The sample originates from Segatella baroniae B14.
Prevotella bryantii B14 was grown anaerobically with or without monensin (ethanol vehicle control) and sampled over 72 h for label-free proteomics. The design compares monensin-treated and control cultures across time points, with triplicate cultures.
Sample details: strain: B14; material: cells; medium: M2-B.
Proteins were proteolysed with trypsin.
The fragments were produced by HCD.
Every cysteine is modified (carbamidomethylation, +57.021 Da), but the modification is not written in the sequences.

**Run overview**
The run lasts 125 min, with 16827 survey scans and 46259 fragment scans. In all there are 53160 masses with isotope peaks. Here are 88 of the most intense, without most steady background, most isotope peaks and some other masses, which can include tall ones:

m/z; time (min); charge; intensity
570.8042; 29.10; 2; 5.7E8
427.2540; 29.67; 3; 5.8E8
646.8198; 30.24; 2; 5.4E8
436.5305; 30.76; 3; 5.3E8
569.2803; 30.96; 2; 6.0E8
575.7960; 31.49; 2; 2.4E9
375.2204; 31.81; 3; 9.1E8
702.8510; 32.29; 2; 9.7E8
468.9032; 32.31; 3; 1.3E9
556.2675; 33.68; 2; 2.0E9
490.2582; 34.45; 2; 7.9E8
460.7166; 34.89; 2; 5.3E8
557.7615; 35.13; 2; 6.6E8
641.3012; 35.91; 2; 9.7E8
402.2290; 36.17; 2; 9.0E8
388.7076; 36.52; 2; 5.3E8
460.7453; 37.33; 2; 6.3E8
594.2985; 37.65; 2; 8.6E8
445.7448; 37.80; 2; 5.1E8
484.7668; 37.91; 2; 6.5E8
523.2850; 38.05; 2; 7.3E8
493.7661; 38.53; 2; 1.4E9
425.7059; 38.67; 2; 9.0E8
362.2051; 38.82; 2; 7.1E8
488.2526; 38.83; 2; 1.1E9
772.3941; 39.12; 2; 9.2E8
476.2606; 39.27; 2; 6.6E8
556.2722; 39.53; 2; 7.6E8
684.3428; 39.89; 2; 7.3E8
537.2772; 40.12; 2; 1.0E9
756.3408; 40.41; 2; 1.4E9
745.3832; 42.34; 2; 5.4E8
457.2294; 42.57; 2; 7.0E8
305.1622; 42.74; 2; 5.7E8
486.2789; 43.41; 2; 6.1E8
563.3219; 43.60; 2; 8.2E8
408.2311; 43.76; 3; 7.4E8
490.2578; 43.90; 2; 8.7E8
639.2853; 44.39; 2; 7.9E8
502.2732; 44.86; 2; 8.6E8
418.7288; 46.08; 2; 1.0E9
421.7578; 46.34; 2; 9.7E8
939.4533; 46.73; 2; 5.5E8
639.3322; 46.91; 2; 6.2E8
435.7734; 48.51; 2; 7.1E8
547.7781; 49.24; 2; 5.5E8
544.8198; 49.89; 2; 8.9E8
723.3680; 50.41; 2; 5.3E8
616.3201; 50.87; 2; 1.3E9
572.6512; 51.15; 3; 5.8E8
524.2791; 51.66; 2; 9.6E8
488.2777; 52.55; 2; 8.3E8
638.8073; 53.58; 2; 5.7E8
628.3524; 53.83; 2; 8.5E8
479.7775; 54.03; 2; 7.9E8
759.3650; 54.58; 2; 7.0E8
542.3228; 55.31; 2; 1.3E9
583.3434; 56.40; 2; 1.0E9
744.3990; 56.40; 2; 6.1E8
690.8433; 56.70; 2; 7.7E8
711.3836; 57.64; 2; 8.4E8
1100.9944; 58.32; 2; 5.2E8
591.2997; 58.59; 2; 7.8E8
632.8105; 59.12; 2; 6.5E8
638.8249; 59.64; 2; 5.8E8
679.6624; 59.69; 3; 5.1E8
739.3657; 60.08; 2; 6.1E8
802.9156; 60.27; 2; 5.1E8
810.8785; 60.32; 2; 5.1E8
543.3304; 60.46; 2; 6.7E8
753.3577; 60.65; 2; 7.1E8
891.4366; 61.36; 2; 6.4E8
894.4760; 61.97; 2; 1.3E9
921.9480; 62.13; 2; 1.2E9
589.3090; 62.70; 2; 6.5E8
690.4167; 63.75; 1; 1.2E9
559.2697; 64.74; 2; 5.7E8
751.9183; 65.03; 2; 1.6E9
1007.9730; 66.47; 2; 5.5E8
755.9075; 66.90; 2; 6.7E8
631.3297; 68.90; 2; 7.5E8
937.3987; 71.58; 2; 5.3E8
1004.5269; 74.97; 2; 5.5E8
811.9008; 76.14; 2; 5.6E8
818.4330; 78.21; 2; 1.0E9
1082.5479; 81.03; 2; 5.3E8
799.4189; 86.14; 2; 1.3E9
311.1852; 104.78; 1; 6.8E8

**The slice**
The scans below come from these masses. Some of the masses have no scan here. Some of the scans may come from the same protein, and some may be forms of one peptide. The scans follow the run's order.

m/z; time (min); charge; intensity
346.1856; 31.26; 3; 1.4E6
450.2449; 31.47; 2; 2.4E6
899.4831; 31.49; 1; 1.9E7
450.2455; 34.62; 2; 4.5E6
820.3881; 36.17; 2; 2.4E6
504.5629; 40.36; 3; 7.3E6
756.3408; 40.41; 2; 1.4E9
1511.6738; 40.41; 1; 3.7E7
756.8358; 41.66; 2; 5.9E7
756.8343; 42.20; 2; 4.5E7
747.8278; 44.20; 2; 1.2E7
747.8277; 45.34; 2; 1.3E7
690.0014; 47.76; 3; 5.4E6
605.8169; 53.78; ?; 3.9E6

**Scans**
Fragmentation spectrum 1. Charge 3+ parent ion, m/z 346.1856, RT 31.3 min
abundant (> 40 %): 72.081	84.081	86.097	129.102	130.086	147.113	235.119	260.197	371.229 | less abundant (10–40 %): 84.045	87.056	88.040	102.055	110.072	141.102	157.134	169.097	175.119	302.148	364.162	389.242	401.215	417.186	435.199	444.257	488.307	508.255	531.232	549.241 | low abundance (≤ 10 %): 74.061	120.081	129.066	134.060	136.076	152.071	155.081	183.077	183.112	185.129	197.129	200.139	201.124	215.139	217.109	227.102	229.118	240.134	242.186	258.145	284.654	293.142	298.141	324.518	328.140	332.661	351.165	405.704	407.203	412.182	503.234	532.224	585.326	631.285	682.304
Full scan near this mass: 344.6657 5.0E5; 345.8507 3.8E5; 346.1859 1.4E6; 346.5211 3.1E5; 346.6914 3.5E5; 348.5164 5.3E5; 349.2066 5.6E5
Ions assigned: y1 (147.11) | y1(2+) (74.06) | y2 (260.20) | y3 (389.24) | y4 (488.31) | b2 (235.12) | b3 (364.16) | b4 (435.20) | b5 (549.24) | y1-H2O (129.10) | y1-NH3 (130.09) | y2-H2O (242.19) | y3-H2O (371.23) | y5-NH3 (585.33) | b2-H2O (217.11) | b4-H2O (417.19) | b5-H2O (531.23) | b6-NH3 (631.29) | a4 (407.20) | VE-CO internal (201.12) | PE internal (227.10) | VE internal (229.12) | PEA internal (298.14) | PEAN internal (412.18) | immonium V (72.08) | immonium E-H2O (84.05) | immonium K-NH3 (84.08) | immonium L/I (86.10) | immonium N (87.06) | immonium E (102.06) | immonium H (110.07)
Match: HPEANVEIK - 0.99
From: Putative immunoreactive 43 kDa antigen PG32 (PBR_2501, D8DZE1, Segatella baroniae)

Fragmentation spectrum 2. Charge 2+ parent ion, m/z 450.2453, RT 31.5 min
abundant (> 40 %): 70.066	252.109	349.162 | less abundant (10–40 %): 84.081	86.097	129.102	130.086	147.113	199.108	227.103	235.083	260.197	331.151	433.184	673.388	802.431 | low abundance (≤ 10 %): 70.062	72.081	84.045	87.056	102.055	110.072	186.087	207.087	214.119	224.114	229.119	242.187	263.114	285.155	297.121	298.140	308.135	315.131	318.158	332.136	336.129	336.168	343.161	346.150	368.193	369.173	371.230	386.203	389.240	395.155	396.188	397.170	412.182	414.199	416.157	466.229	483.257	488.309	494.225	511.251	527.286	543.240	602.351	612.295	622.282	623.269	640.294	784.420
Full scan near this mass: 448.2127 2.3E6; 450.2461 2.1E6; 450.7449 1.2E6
Against scan 1, the neutral mass is about 137.06 Da lighter. Recurring here: that scan's y1, y2, y3 and y4. Moved by the same mass: scan 1's b3 to 227.10 (b2 here), b4 to 298.14 (b3 here), b5 to 412.18 (b4 here).
Ions assigned: y1 (147.11) | y2 (260.20) | y3 (389.24) | y4 (488.31) | y5 (602.35) | y6 (673.39) | y7 (802.43) | b2 (227.10) | b3 (298.14) | b4 (412.18) | b5 (511.25) | b6 (640.29) | y1-H2O (129.10) | y1-NH3 (130.09) | y2-H2O (242.19) | y3-H2O (371.23) | y7-H2O (784.42) | b4-NH3 (395.16) | b5-NH3 (494.23) | b6-H2O (622.28) | b6-NH3 (623.27) | a2 (199.11) | a5 (483.26) | a6 (612.30) | AN internal (186.09) | NV internal (214.12) | VE internal (229.12) | ANV internal (285.16) | EAN-H2O internal (297.12) | EAN internal (315.13) | NVE internal (343.16) | EANV internal (414.20) | immonium P (70.07) | immonium V (72.08) | immonium E-H2O (84.05) | immonium K-NH3 (84.08) | immonium L/I (86.10) | immonium N (87.06) | immonium E (102.06)
Match: PEANVEIK - 0.99
From: Putative immunoreactive 43 kDa antigen PG32 (PBR_2501, D8DZE1, Segatella baroniae)

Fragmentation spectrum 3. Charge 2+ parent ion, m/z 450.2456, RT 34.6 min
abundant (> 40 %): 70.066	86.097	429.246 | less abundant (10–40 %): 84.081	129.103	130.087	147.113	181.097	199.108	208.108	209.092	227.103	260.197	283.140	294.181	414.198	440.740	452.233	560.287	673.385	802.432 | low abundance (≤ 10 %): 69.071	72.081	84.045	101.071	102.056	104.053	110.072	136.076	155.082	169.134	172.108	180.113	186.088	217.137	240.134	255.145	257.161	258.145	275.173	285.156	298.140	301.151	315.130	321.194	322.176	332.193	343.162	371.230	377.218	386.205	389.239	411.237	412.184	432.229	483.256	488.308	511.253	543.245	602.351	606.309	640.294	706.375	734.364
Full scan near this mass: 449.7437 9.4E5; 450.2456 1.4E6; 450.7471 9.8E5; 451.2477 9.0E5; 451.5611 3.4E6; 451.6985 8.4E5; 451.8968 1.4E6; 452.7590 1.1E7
Same precursor as scan 2, but 3 min later. The peaks in common include that scan's b6, y1, y2, y3, y4, y5, y6 and y7.
Ions assigned: y1 (147.11) | y2 (260.20) | y3 (389.24) | y4 (488.31) | y5 (602.35) | y6 (673.39) | y7 (802.43) | b2 (227.10) | b3 (298.14) | b4 (412.18) | b5 (511.25) | b6 (640.29) | y1-H2O (129.10) | y1-NH3 (130.09) | y3-H2O (371.23) | b2-H2O (209.09) | a2 (199.11) | a5 (483.26) | AN internal (186.09) | ANV internal (285.16) | EAN internal (315.13) | NVE internal (343.16) | EANV internal (414.20) | immonium P (70.07) | immonium V (72.08) | immonium E-H2O (84.05) | immonium K-NH3 (84.08) | immonium L/I (86.10) | immonium E (102.06)
Match: PEANVEIK - 0.99
From: Putative immunoreactive 43 kDa antigen PG32 (PBR_2501, D8DZE1, Segatella baroniae)

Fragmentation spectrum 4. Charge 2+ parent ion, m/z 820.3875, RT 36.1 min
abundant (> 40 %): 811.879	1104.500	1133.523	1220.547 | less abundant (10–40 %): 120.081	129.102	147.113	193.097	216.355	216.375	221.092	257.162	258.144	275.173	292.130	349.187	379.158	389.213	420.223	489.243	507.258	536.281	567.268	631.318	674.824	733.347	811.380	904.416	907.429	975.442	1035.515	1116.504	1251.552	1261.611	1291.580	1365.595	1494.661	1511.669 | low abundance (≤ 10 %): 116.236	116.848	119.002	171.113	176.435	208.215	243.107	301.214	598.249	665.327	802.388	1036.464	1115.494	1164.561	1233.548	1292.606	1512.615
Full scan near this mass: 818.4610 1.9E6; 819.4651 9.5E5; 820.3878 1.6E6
Ions assigned: y1 (147.11) | y2 (275.17) | y3 (389.21) | y4 (536.28) | y5 (665.33) | y8 (907.43) | y9 (1036.46) | y10 (1133.52) | y10(2+) (567.27) | y11 (1220.55) | y12 (1291.58) | y14 (1511.67) | b3 (349.19) | b4 (420.22) | b5 (507.26) | b7 (733.35) | b9 (904.42) | b10 (975.44) | b11 (1104.50) | b12 (1251.55) | b13 (1365.60) | y1-H2O (129.10) | y2-H2O (257.16) | y2-NH3 (258.14) | y10-H2O (1115.49) | y10-NH3 (1116.50) | y14-NH3 (1494.66) | b5-H2O (489.24) | b12-H2O (1233.55) | prec-H2O(2+) (811.38) | prec-NH3(2+) (811.88) | GY-CO internal (193.10) | GY internal (221.09) | NQ internal (243.11) | GYA internal (292.13) | GYAS internal (379.16) | PEGNAE internal (598.25) | immonium F (120.08)
Match: KGYASPEGNAEFNQK - 0.99
From: Putative immunoreactive 43 kDa antigen PG32 (PBR_2501, D8DZE1, Segatella baroniae)

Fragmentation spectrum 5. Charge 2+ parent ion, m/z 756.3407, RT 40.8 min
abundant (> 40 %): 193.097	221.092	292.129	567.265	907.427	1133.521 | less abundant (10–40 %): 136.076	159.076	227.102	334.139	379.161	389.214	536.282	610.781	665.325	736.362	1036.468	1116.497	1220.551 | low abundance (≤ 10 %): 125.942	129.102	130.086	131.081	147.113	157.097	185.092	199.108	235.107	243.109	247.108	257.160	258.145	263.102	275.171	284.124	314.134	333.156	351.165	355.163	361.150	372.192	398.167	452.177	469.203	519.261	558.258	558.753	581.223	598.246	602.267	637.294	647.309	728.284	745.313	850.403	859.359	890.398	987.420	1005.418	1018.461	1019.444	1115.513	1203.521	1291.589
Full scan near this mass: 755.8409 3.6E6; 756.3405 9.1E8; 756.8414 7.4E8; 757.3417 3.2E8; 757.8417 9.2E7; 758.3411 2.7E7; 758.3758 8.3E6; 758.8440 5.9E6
Compared with scan 4, the neutral mass is about 128.09 Da lighter. Recurring here: scan 4's y4, y5, y8, y9, y10, y10(2+), y11 and y12. Moved by the same mass: scan 4's b3 to 221.09 (b2 here), b4 to 292.13 (b3 here), b5 to 379.16 (b4 here).
Ions assigned: y1 (147.11) | y2 (275.17) | y3 (389.21) | y4 (536.28) | y5 (665.33) | y6 (736.36) | y7 (850.40) | y8 (907.43) | y9 (1036.47) | y10 (1133.52) | y10(2+) (567.27) | y11 (1220.55) | y11(2+) (610.78) | y12 (1291.59) | b2 (221.09) | b3 (292.13) | b4 (379.16) | y1-H2O (129.10) | y1-NH3 (130.09) | y2-H2O (257.16) | y2-NH3 (258.15) | y3-NH3 (372.19) | y4-NH3 (519.26) | y5-H2O (647.31) | y8-NH3 (890.40) | y9-H2O (1018.46) | y9-NH3 (1019.44) | y10-H2O (1115.51) | y10-NH3 (1116.50) | y10-H2O(2+) (558.26) | y10-NH3(2+) (558.75) | y11-NH3 (1203.52) | y11-NH3(2+) (602.27) | y12-H2O(2+) (637.29) | b4-H2O (361.15) | a2 (193.10) | a4 (351.17) | AS-CO internal (131.08) | SP-CO internal (157.10) | AS internal (159.08) | SP internal (185.09) | PE-CO internal (199.11) | PE internal (227.10) | YA internal (235.11) | NQ internal (243.11) | PEG internal (284.12) | SPE internal (314.13) | PEGN internal (398.17) | PEGNA internal (469.20) | PEGNAE internal (598.25) | immonium Y (136.08)
Match: GYASPEGNAEFNQK - 0.99
From: Putative immunoreactive 43 kDa antigen PG32 (PBR_2501, D8DZE1, Segatella baroniae)

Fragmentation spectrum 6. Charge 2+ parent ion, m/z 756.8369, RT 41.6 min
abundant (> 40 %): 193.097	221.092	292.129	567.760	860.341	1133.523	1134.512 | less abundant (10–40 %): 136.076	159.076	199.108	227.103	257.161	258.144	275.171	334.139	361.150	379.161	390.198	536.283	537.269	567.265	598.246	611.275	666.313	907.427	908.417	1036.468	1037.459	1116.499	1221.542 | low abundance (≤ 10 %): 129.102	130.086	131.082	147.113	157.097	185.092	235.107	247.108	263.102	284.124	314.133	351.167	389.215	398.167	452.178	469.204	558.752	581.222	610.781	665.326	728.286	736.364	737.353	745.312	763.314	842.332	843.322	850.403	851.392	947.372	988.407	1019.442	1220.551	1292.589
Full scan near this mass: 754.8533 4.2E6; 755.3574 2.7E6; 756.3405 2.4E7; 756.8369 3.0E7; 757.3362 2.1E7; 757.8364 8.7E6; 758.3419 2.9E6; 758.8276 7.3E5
Compared with scan 5, this peptide measures about 0.99 Da heavier. The peaks in common include scan 5's b2, b3, b4, y1 and y2. Moved by the same mass: that scan's y3 to 390.20, y4 to 537.27, y5 to 666.31, y6 to 737.35, y7 to 851.39.
Ions assigned: y1 (147.11) | y2 (275.17) | y3 (390.20) | y4 (537.27) | y5 (666.31) | y6 (737.35) | y7 (851.39) | y8 (908.42) | y9 (1037.46) | y10 (1134.51) | y10(2+) (567.76) | y11 (1221.54) | y11(2+) (611.28) | y12 (1292.59) | b2 (221.09) | b3 (292.13) | b4 (379.16) | y1-H2O (129.10) | y1-NH3 (130.09) | y2-H2O (257.16) | y2-NH3 (258.14) | y9-H2O (1019.44) | y10-H2O (1116.50) | y10-H2O(2+) (558.75) | b4-H2O (361.15) | a2 (193.10) | a4 (351.17) | AS-CO internal (131.08) | SP-CO internal (157.10) | AS internal (159.08) | SP internal (185.09) | PE-CO internal (199.11) | PE internal (227.10) | YA internal (235.11) | FN[Deamidated] internal (263.10) | PEG internal (284.12) | PEGN internal (398.17) | PEGNA internal (469.20) | PEGNAE internal (598.25) | immonium Y (136.08)
Match: GYASPEGNAEFN[Deamidated]QK - 0.95
From: Putative immunoreactive 43 kDa antigen PG32 (PBR_2501, D8DZE1, Segatella baroniae)

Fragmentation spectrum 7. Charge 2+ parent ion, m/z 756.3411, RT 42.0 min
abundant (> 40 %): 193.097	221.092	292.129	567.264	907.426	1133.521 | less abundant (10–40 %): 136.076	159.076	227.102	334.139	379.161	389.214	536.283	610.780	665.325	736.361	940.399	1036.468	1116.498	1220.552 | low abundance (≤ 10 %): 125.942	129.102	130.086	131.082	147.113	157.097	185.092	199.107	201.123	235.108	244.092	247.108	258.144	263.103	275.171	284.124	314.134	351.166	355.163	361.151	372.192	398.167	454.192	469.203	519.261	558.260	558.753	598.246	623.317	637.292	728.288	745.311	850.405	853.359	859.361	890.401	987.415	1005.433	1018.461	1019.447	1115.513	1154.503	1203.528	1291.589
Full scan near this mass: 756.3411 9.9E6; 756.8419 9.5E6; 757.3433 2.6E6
Same precursor as scan 5. Shared peaks include scan 5's y7, y8, y9, y10, y10(2+), y11, y11(2+) and y12.
Ions assigned: y1 (147.11) | y2 (275.17) | y3 (389.21) | y4 (536.28) | y5 (665.33) | y6 (736.36) | y7 (850.41) | y8 (907.43) | y9 (1036.47) | y10 (1133.52) | y10(2+) (567.26) | y11 (1220.55) | y11(2+) (610.78) | y12 (1291.59) | b2 (221.09) | b3 (292.13) | b4 (379.16) | y1-H2O (129.10) | y1-NH3 (130.09) | y2-NH3 (258.14) | y3-NH3 (372.19) | y4-NH3 (519.26) | y8-NH3 (890.40) | y9-H2O (1018.46) | y9-NH3 (1019.45) | y10-H2O (1115.51) | y10-NH3 (1116.50) | y10-H2O(2+) (558.26) | y10-NH3(2+) (558.75) | y11-NH3 (1203.53) | y12-H2O(2+) (637.29) | b4-H2O (361.15) | a2 (193.10) | a4 (351.17) | AS-CO internal (131.08) | SP-CO internal (157.10) | AS internal (159.08) | SP internal (185.09) | PE-CO internal (199.11) | PE internal (227.10) | YA internal (235.11) | PEG internal (284.12) | SPE internal (314.13) | PEGN internal (398.17) | PEGNA internal (469.20) | PEGNAE internal (598.25) | immonium Y (136.08)
Match: GYASPEGNAEFNQK - 0.99
From: Putative immunoreactive 43 kDa antigen PG32 (PBR_2501, D8DZE1, Segatella baroniae)

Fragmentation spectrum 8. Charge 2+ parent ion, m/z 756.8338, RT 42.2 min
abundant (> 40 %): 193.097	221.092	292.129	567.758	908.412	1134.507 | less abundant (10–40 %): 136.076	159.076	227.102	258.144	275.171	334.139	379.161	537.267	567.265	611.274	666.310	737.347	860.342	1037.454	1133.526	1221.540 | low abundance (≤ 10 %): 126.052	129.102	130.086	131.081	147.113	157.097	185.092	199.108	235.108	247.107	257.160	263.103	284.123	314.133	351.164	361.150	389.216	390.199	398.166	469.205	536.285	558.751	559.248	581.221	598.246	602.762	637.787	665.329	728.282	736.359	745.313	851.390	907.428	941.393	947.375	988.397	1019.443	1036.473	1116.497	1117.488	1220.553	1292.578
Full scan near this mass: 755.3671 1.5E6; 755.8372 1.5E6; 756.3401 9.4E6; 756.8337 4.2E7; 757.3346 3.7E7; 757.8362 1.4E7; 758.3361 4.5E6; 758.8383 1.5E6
Same precursor as scan 6. The peaks in common include that scan's y7, y8, y9, y10, y10(2+), y11, y11(2+) and y12.
Ions assigned: y1 (147.11) | y2 (275.17) | y3 (390.20) | y4 (537.27) | y5 (666.31) | y6 (737.35) | y7 (851.39) | y8 (908.41) | y9 (1037.45) | y10 (1134.51) | y10(2+) (567.76) | y11 (1221.54) | y11(2+) (611.27) | y12 (1292.58) | b2 (221.09) | b3 (292.13) | b4 (379.16) | y1-H2O (129.10) | y1-NH3 (130.09) | y2-H2O (257.16) | y2-NH3 (258.14) | y9-H2O (1019.44) | y10-H2O (1116.50) | y10-NH3 (1117.49) | y10-H2O(2+) (558.75) | y10-NH3(2+) (559.25) | y11-NH3(2+) (602.76) | y12-H2O(2+) (637.79) | b4-H2O (361.15) | a2 (193.10) | a4 (351.16) | AS-CO internal (131.08) | SP-CO internal (157.10) | AS internal (159.08) | SP internal (185.09) | PE-CO internal (199.11) | PE internal (227.10) | YA internal (235.11) | FN[Deamidated] internal (263.10) | PEG internal (284.12) | SPE internal (314.13) | PEGN internal (398.17) | PEGNA internal (469.21) | PEGNAE internal (598.25) | immonium Y (136.08)
Match: GYASPEGNAEFN[Deamidated]QK - 0.99
From: Putative immunoreactive 43 kDa antigen PG32 (PBR_2501, D8DZE1, Segatella baroniae)

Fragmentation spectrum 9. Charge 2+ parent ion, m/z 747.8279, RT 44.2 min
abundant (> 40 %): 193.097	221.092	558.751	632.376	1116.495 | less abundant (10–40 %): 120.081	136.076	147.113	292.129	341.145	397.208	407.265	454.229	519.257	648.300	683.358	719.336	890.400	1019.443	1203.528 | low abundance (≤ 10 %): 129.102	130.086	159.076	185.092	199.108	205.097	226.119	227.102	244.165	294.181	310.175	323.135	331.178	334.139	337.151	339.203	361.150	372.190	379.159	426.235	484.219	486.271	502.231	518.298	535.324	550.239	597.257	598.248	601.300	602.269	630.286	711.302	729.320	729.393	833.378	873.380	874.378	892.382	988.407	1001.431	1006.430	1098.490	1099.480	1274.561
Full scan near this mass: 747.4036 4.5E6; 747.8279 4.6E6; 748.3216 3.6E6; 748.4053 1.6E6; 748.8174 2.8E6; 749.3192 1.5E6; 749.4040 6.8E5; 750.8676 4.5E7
Ions assigned: y1 (147.11) | y3 (372.19) | y4 (519.26) | y5 (648.30) | y6 (719.34) | y7 (833.38) | y8 (890.40) | y9 (1019.44) | y10 (1116.50) | y10(2+) (558.75) | y11 (1203.53) | y11(2+) (602.27) | y12 (1274.56) | b2 (221.09) | b3 (292.13) | b4 (379.16) | y1-H2O (129.10) | y1-NH3 (130.09) | y4-NH3 (502.23) | y5-H2O (630.29) | y8-NH3 (873.38) | y9-H2O (1001.43) | y10-H2O (1098.49) | y10-NH3(2+) (550.24) | b4-H2O (361.15) | a2 (193.10) | AS internal (159.08) | SP internal (185.09) | PE-CO internal (199.11) | PE internal (227.10) | PEGNAE internal (598.25) | immonium F (120.08) | immonium Y (136.08)
Match: GYASPEGNAEFN[Ammonia-loss]QK - 0.45 / GYASPEGNAEFNQ[Ammonia-loss]K - 0.30
From: Putative immunoreactive 43 kDa antigen PG32 (PBR_2501, D8DZE1, Segatella baroniae), if the peptide is right

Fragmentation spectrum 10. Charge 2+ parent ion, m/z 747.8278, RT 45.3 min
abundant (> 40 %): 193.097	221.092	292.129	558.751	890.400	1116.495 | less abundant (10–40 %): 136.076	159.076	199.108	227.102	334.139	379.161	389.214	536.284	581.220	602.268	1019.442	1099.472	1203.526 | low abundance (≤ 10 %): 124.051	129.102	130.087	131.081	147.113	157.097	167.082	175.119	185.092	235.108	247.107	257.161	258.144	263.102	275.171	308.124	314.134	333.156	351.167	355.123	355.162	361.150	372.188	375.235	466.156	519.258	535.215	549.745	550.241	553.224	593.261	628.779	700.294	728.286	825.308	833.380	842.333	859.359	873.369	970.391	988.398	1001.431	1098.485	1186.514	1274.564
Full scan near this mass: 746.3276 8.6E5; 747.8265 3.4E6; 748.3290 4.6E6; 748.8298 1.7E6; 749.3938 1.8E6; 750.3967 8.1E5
Against scan 5, the neutral mass is about 17.03 Da lighter. The peaks in common include scan 5's b2, b3, b4, y1, y2, y3 and y4. Moved by the same mass, divided by the ion's charge: scan 5's y7 to 833.38, y8 to 890.40, y9 to 1019.44, y10 to 1116.50, y10(2+) to 558.75.
Ions assigned: y1 (147.11) | y2 (275.17) | y3 (389.21) | y4 (536.28) | y7 (833.38) | y8 (890.40) | y9 (1019.44) | y10 (1116.50) | y10(2+) (558.75) | y11 (1203.53) | y11(2+) (602.27) | y12 (1274.56) | b2 (221.09) | b3 (292.13) | b4 (379.16) | y1-H2O (129.10) | y1-NH3 (130.09) | y2-H2O (257.16) | y2-NH3 (258.14) | y3-NH3 (372.19) | y4-NH3 (519.26) | y8-NH3 (873.37) | y9-H2O (1001.43) | y10-H2O (1098.49) | y10-NH3 (1099.47) | y10-H2O(2+) (549.75) | y10-NH3(2+) (550.24) | y11-H2O(2+) (593.26) | y12-H2O(2+) (628.78) | b4-H2O (361.15) | a2 (193.10) | a4 (351.17) | AS-CO internal (131.08) | SP-CO internal (157.10) | AS internal (159.08) | SP-H2O internal (167.08) | SP internal (185.09) | PE-CO internal (199.11) | PE internal (227.10) | YA internal (235.11) | SPE internal (314.13) | EGN[Ammonia-loss]A internal (355.12) | PEGN[Ammonia-loss]AE internal (581.22) | immonium Y (136.08)
Match: GYASPEGN[Ammonia-loss]AEFNQK - 0.70
From: Putative immunoreactive 43 kDa antigen PG32 (PBR_2501, D8DZE1, Segatella baroniae), if the peptide is right

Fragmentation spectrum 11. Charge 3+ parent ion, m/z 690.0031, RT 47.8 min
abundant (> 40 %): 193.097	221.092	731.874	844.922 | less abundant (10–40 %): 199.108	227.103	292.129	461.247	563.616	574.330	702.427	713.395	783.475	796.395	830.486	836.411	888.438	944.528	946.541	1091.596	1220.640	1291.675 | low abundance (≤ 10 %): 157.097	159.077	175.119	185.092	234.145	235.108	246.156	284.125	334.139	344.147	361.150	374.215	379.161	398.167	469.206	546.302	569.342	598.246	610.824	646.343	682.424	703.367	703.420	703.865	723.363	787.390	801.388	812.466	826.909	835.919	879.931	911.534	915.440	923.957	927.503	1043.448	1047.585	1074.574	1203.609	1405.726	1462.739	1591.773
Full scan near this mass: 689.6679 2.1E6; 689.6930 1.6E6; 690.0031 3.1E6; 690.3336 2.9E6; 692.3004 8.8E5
Ions assigned: y1 (175.12) | y2 (246.16) | y3 (374.22) | y4 (461.25) | y5 (574.33) | y6 (702.43) | y7 (830.49) | y8 (944.53) | y9 (1091.60) | y9(2+) (546.30) | y10 (1220.64) | y10(2+) (610.82) | y11 (1291.68) | y11(2+) (646.34) | y12 (1405.73) | y12(2+) (703.37) | y13 (1462.74) | y13(2+) (731.87) | y14 (1591.77) | y14(2+) (796.40) | y15(2+) (844.92) | y16(2+) (888.44) | y17(2+) (923.96) | b2 (221.09) | b3 (292.13) | b4 (379.16) | y7-H2O (812.47) | y8-NH3 (927.50) | y9-NH3 (1074.57) | y10-NH3 (1203.61) | y13-NH3(2+) (723.36) | y14-H2O(2+) (787.39) | y15-H2O(2+) (835.92) | y15-NH3(2+) (836.41) | y16-NH3(2+) (879.93) | y17-NH3(2+) (915.44) | b4-H2O (361.15) | a2 (193.10) | SP-CO internal (157.10) | AS internal (159.08) | SP internal (185.09) | PE-CO internal (199.11) | PE internal (227.10) | YA internal (235.11) | PEG internal (284.13) | PEGN internal (398.17) | PEGNA internal (469.21) | PEGNAE internal (598.25) | y12(2+) M+1 (703.87)
Match: GYASPEGNAEFNQKLSQAR via the M+1 peak - 0.99
From: Putative immunoreactive 43 kDa antigen PG32 (PBR_2501, D8DZE1, Segatella baroniae)

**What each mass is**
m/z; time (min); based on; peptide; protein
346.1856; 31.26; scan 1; HPEANVEIK; Putative immunoreactive 43 kDa antigen PG32 (D8DZE1)
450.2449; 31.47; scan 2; PEANVEIK; Putative immunoreactive 43 kDa antigen PG32 (D8DZE1)
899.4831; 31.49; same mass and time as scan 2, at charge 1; PEANVEIK; Putative immunoreactive 43 kDa antigen PG32 (D8DZE1)
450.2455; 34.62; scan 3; PEANVEIK; Putative immunoreactive 43 kDa antigen PG32 (D8DZE1)
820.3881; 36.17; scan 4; KGYASPEGNAEFNQK; Putative immunoreactive 43 kDa antigen PG32 (D8DZE1)
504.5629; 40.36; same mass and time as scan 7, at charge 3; GYASPEGNAEFNQK; Putative immunoreactive 43 kDa antigen PG32 (D8DZE1)
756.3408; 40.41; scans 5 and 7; GYASPEGNAEFNQK; Putative immunoreactive 43 kDa antigen PG32 (D8DZE1)
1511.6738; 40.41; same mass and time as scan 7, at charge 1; GYASPEGNAEFNQK; Putative immunoreactive 43 kDa antigen PG32 (D8DZE1)
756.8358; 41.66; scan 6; GYASPEGNAEFN[Deamidated]QK; Putative immunoreactive 43 kDa antigen PG32 (D8DZE1)
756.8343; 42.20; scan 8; GYASPEGNAEFN[Deamidated]QK; Putative immunoreactive 43 kDa antigen PG32 (D8DZE1)
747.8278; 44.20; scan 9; GYASPEGNAEFN[Ammonia-loss]QK (only a guess); Putative immunoreactive 43 kDa antigen PG32 (D8DZE1), if the peptide is right
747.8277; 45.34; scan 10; GYASPEGN[Ammonia-loss]AEFNQK (uncertain); Putative immunoreactive 43 kDa antigen PG32 (D8DZE1), if the peptide is right
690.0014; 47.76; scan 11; GYASPEGNAEFNQKLSQAR via the M+1 peak; Putative immunoreactive 43 kDa antigen PG32 (D8DZE1)
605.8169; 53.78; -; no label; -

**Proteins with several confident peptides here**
- Scans 1, 2, 3, 4, 5, 6, 7, 8 and 11: 5 peptides of Putative immunoreactive 43 kDa antigen PG32 (PBR_2501, D8DZE1, Segatella baroniae). These scans cover residues 303-330 of its 378 residues. Scans 9 and 10 may belong here too.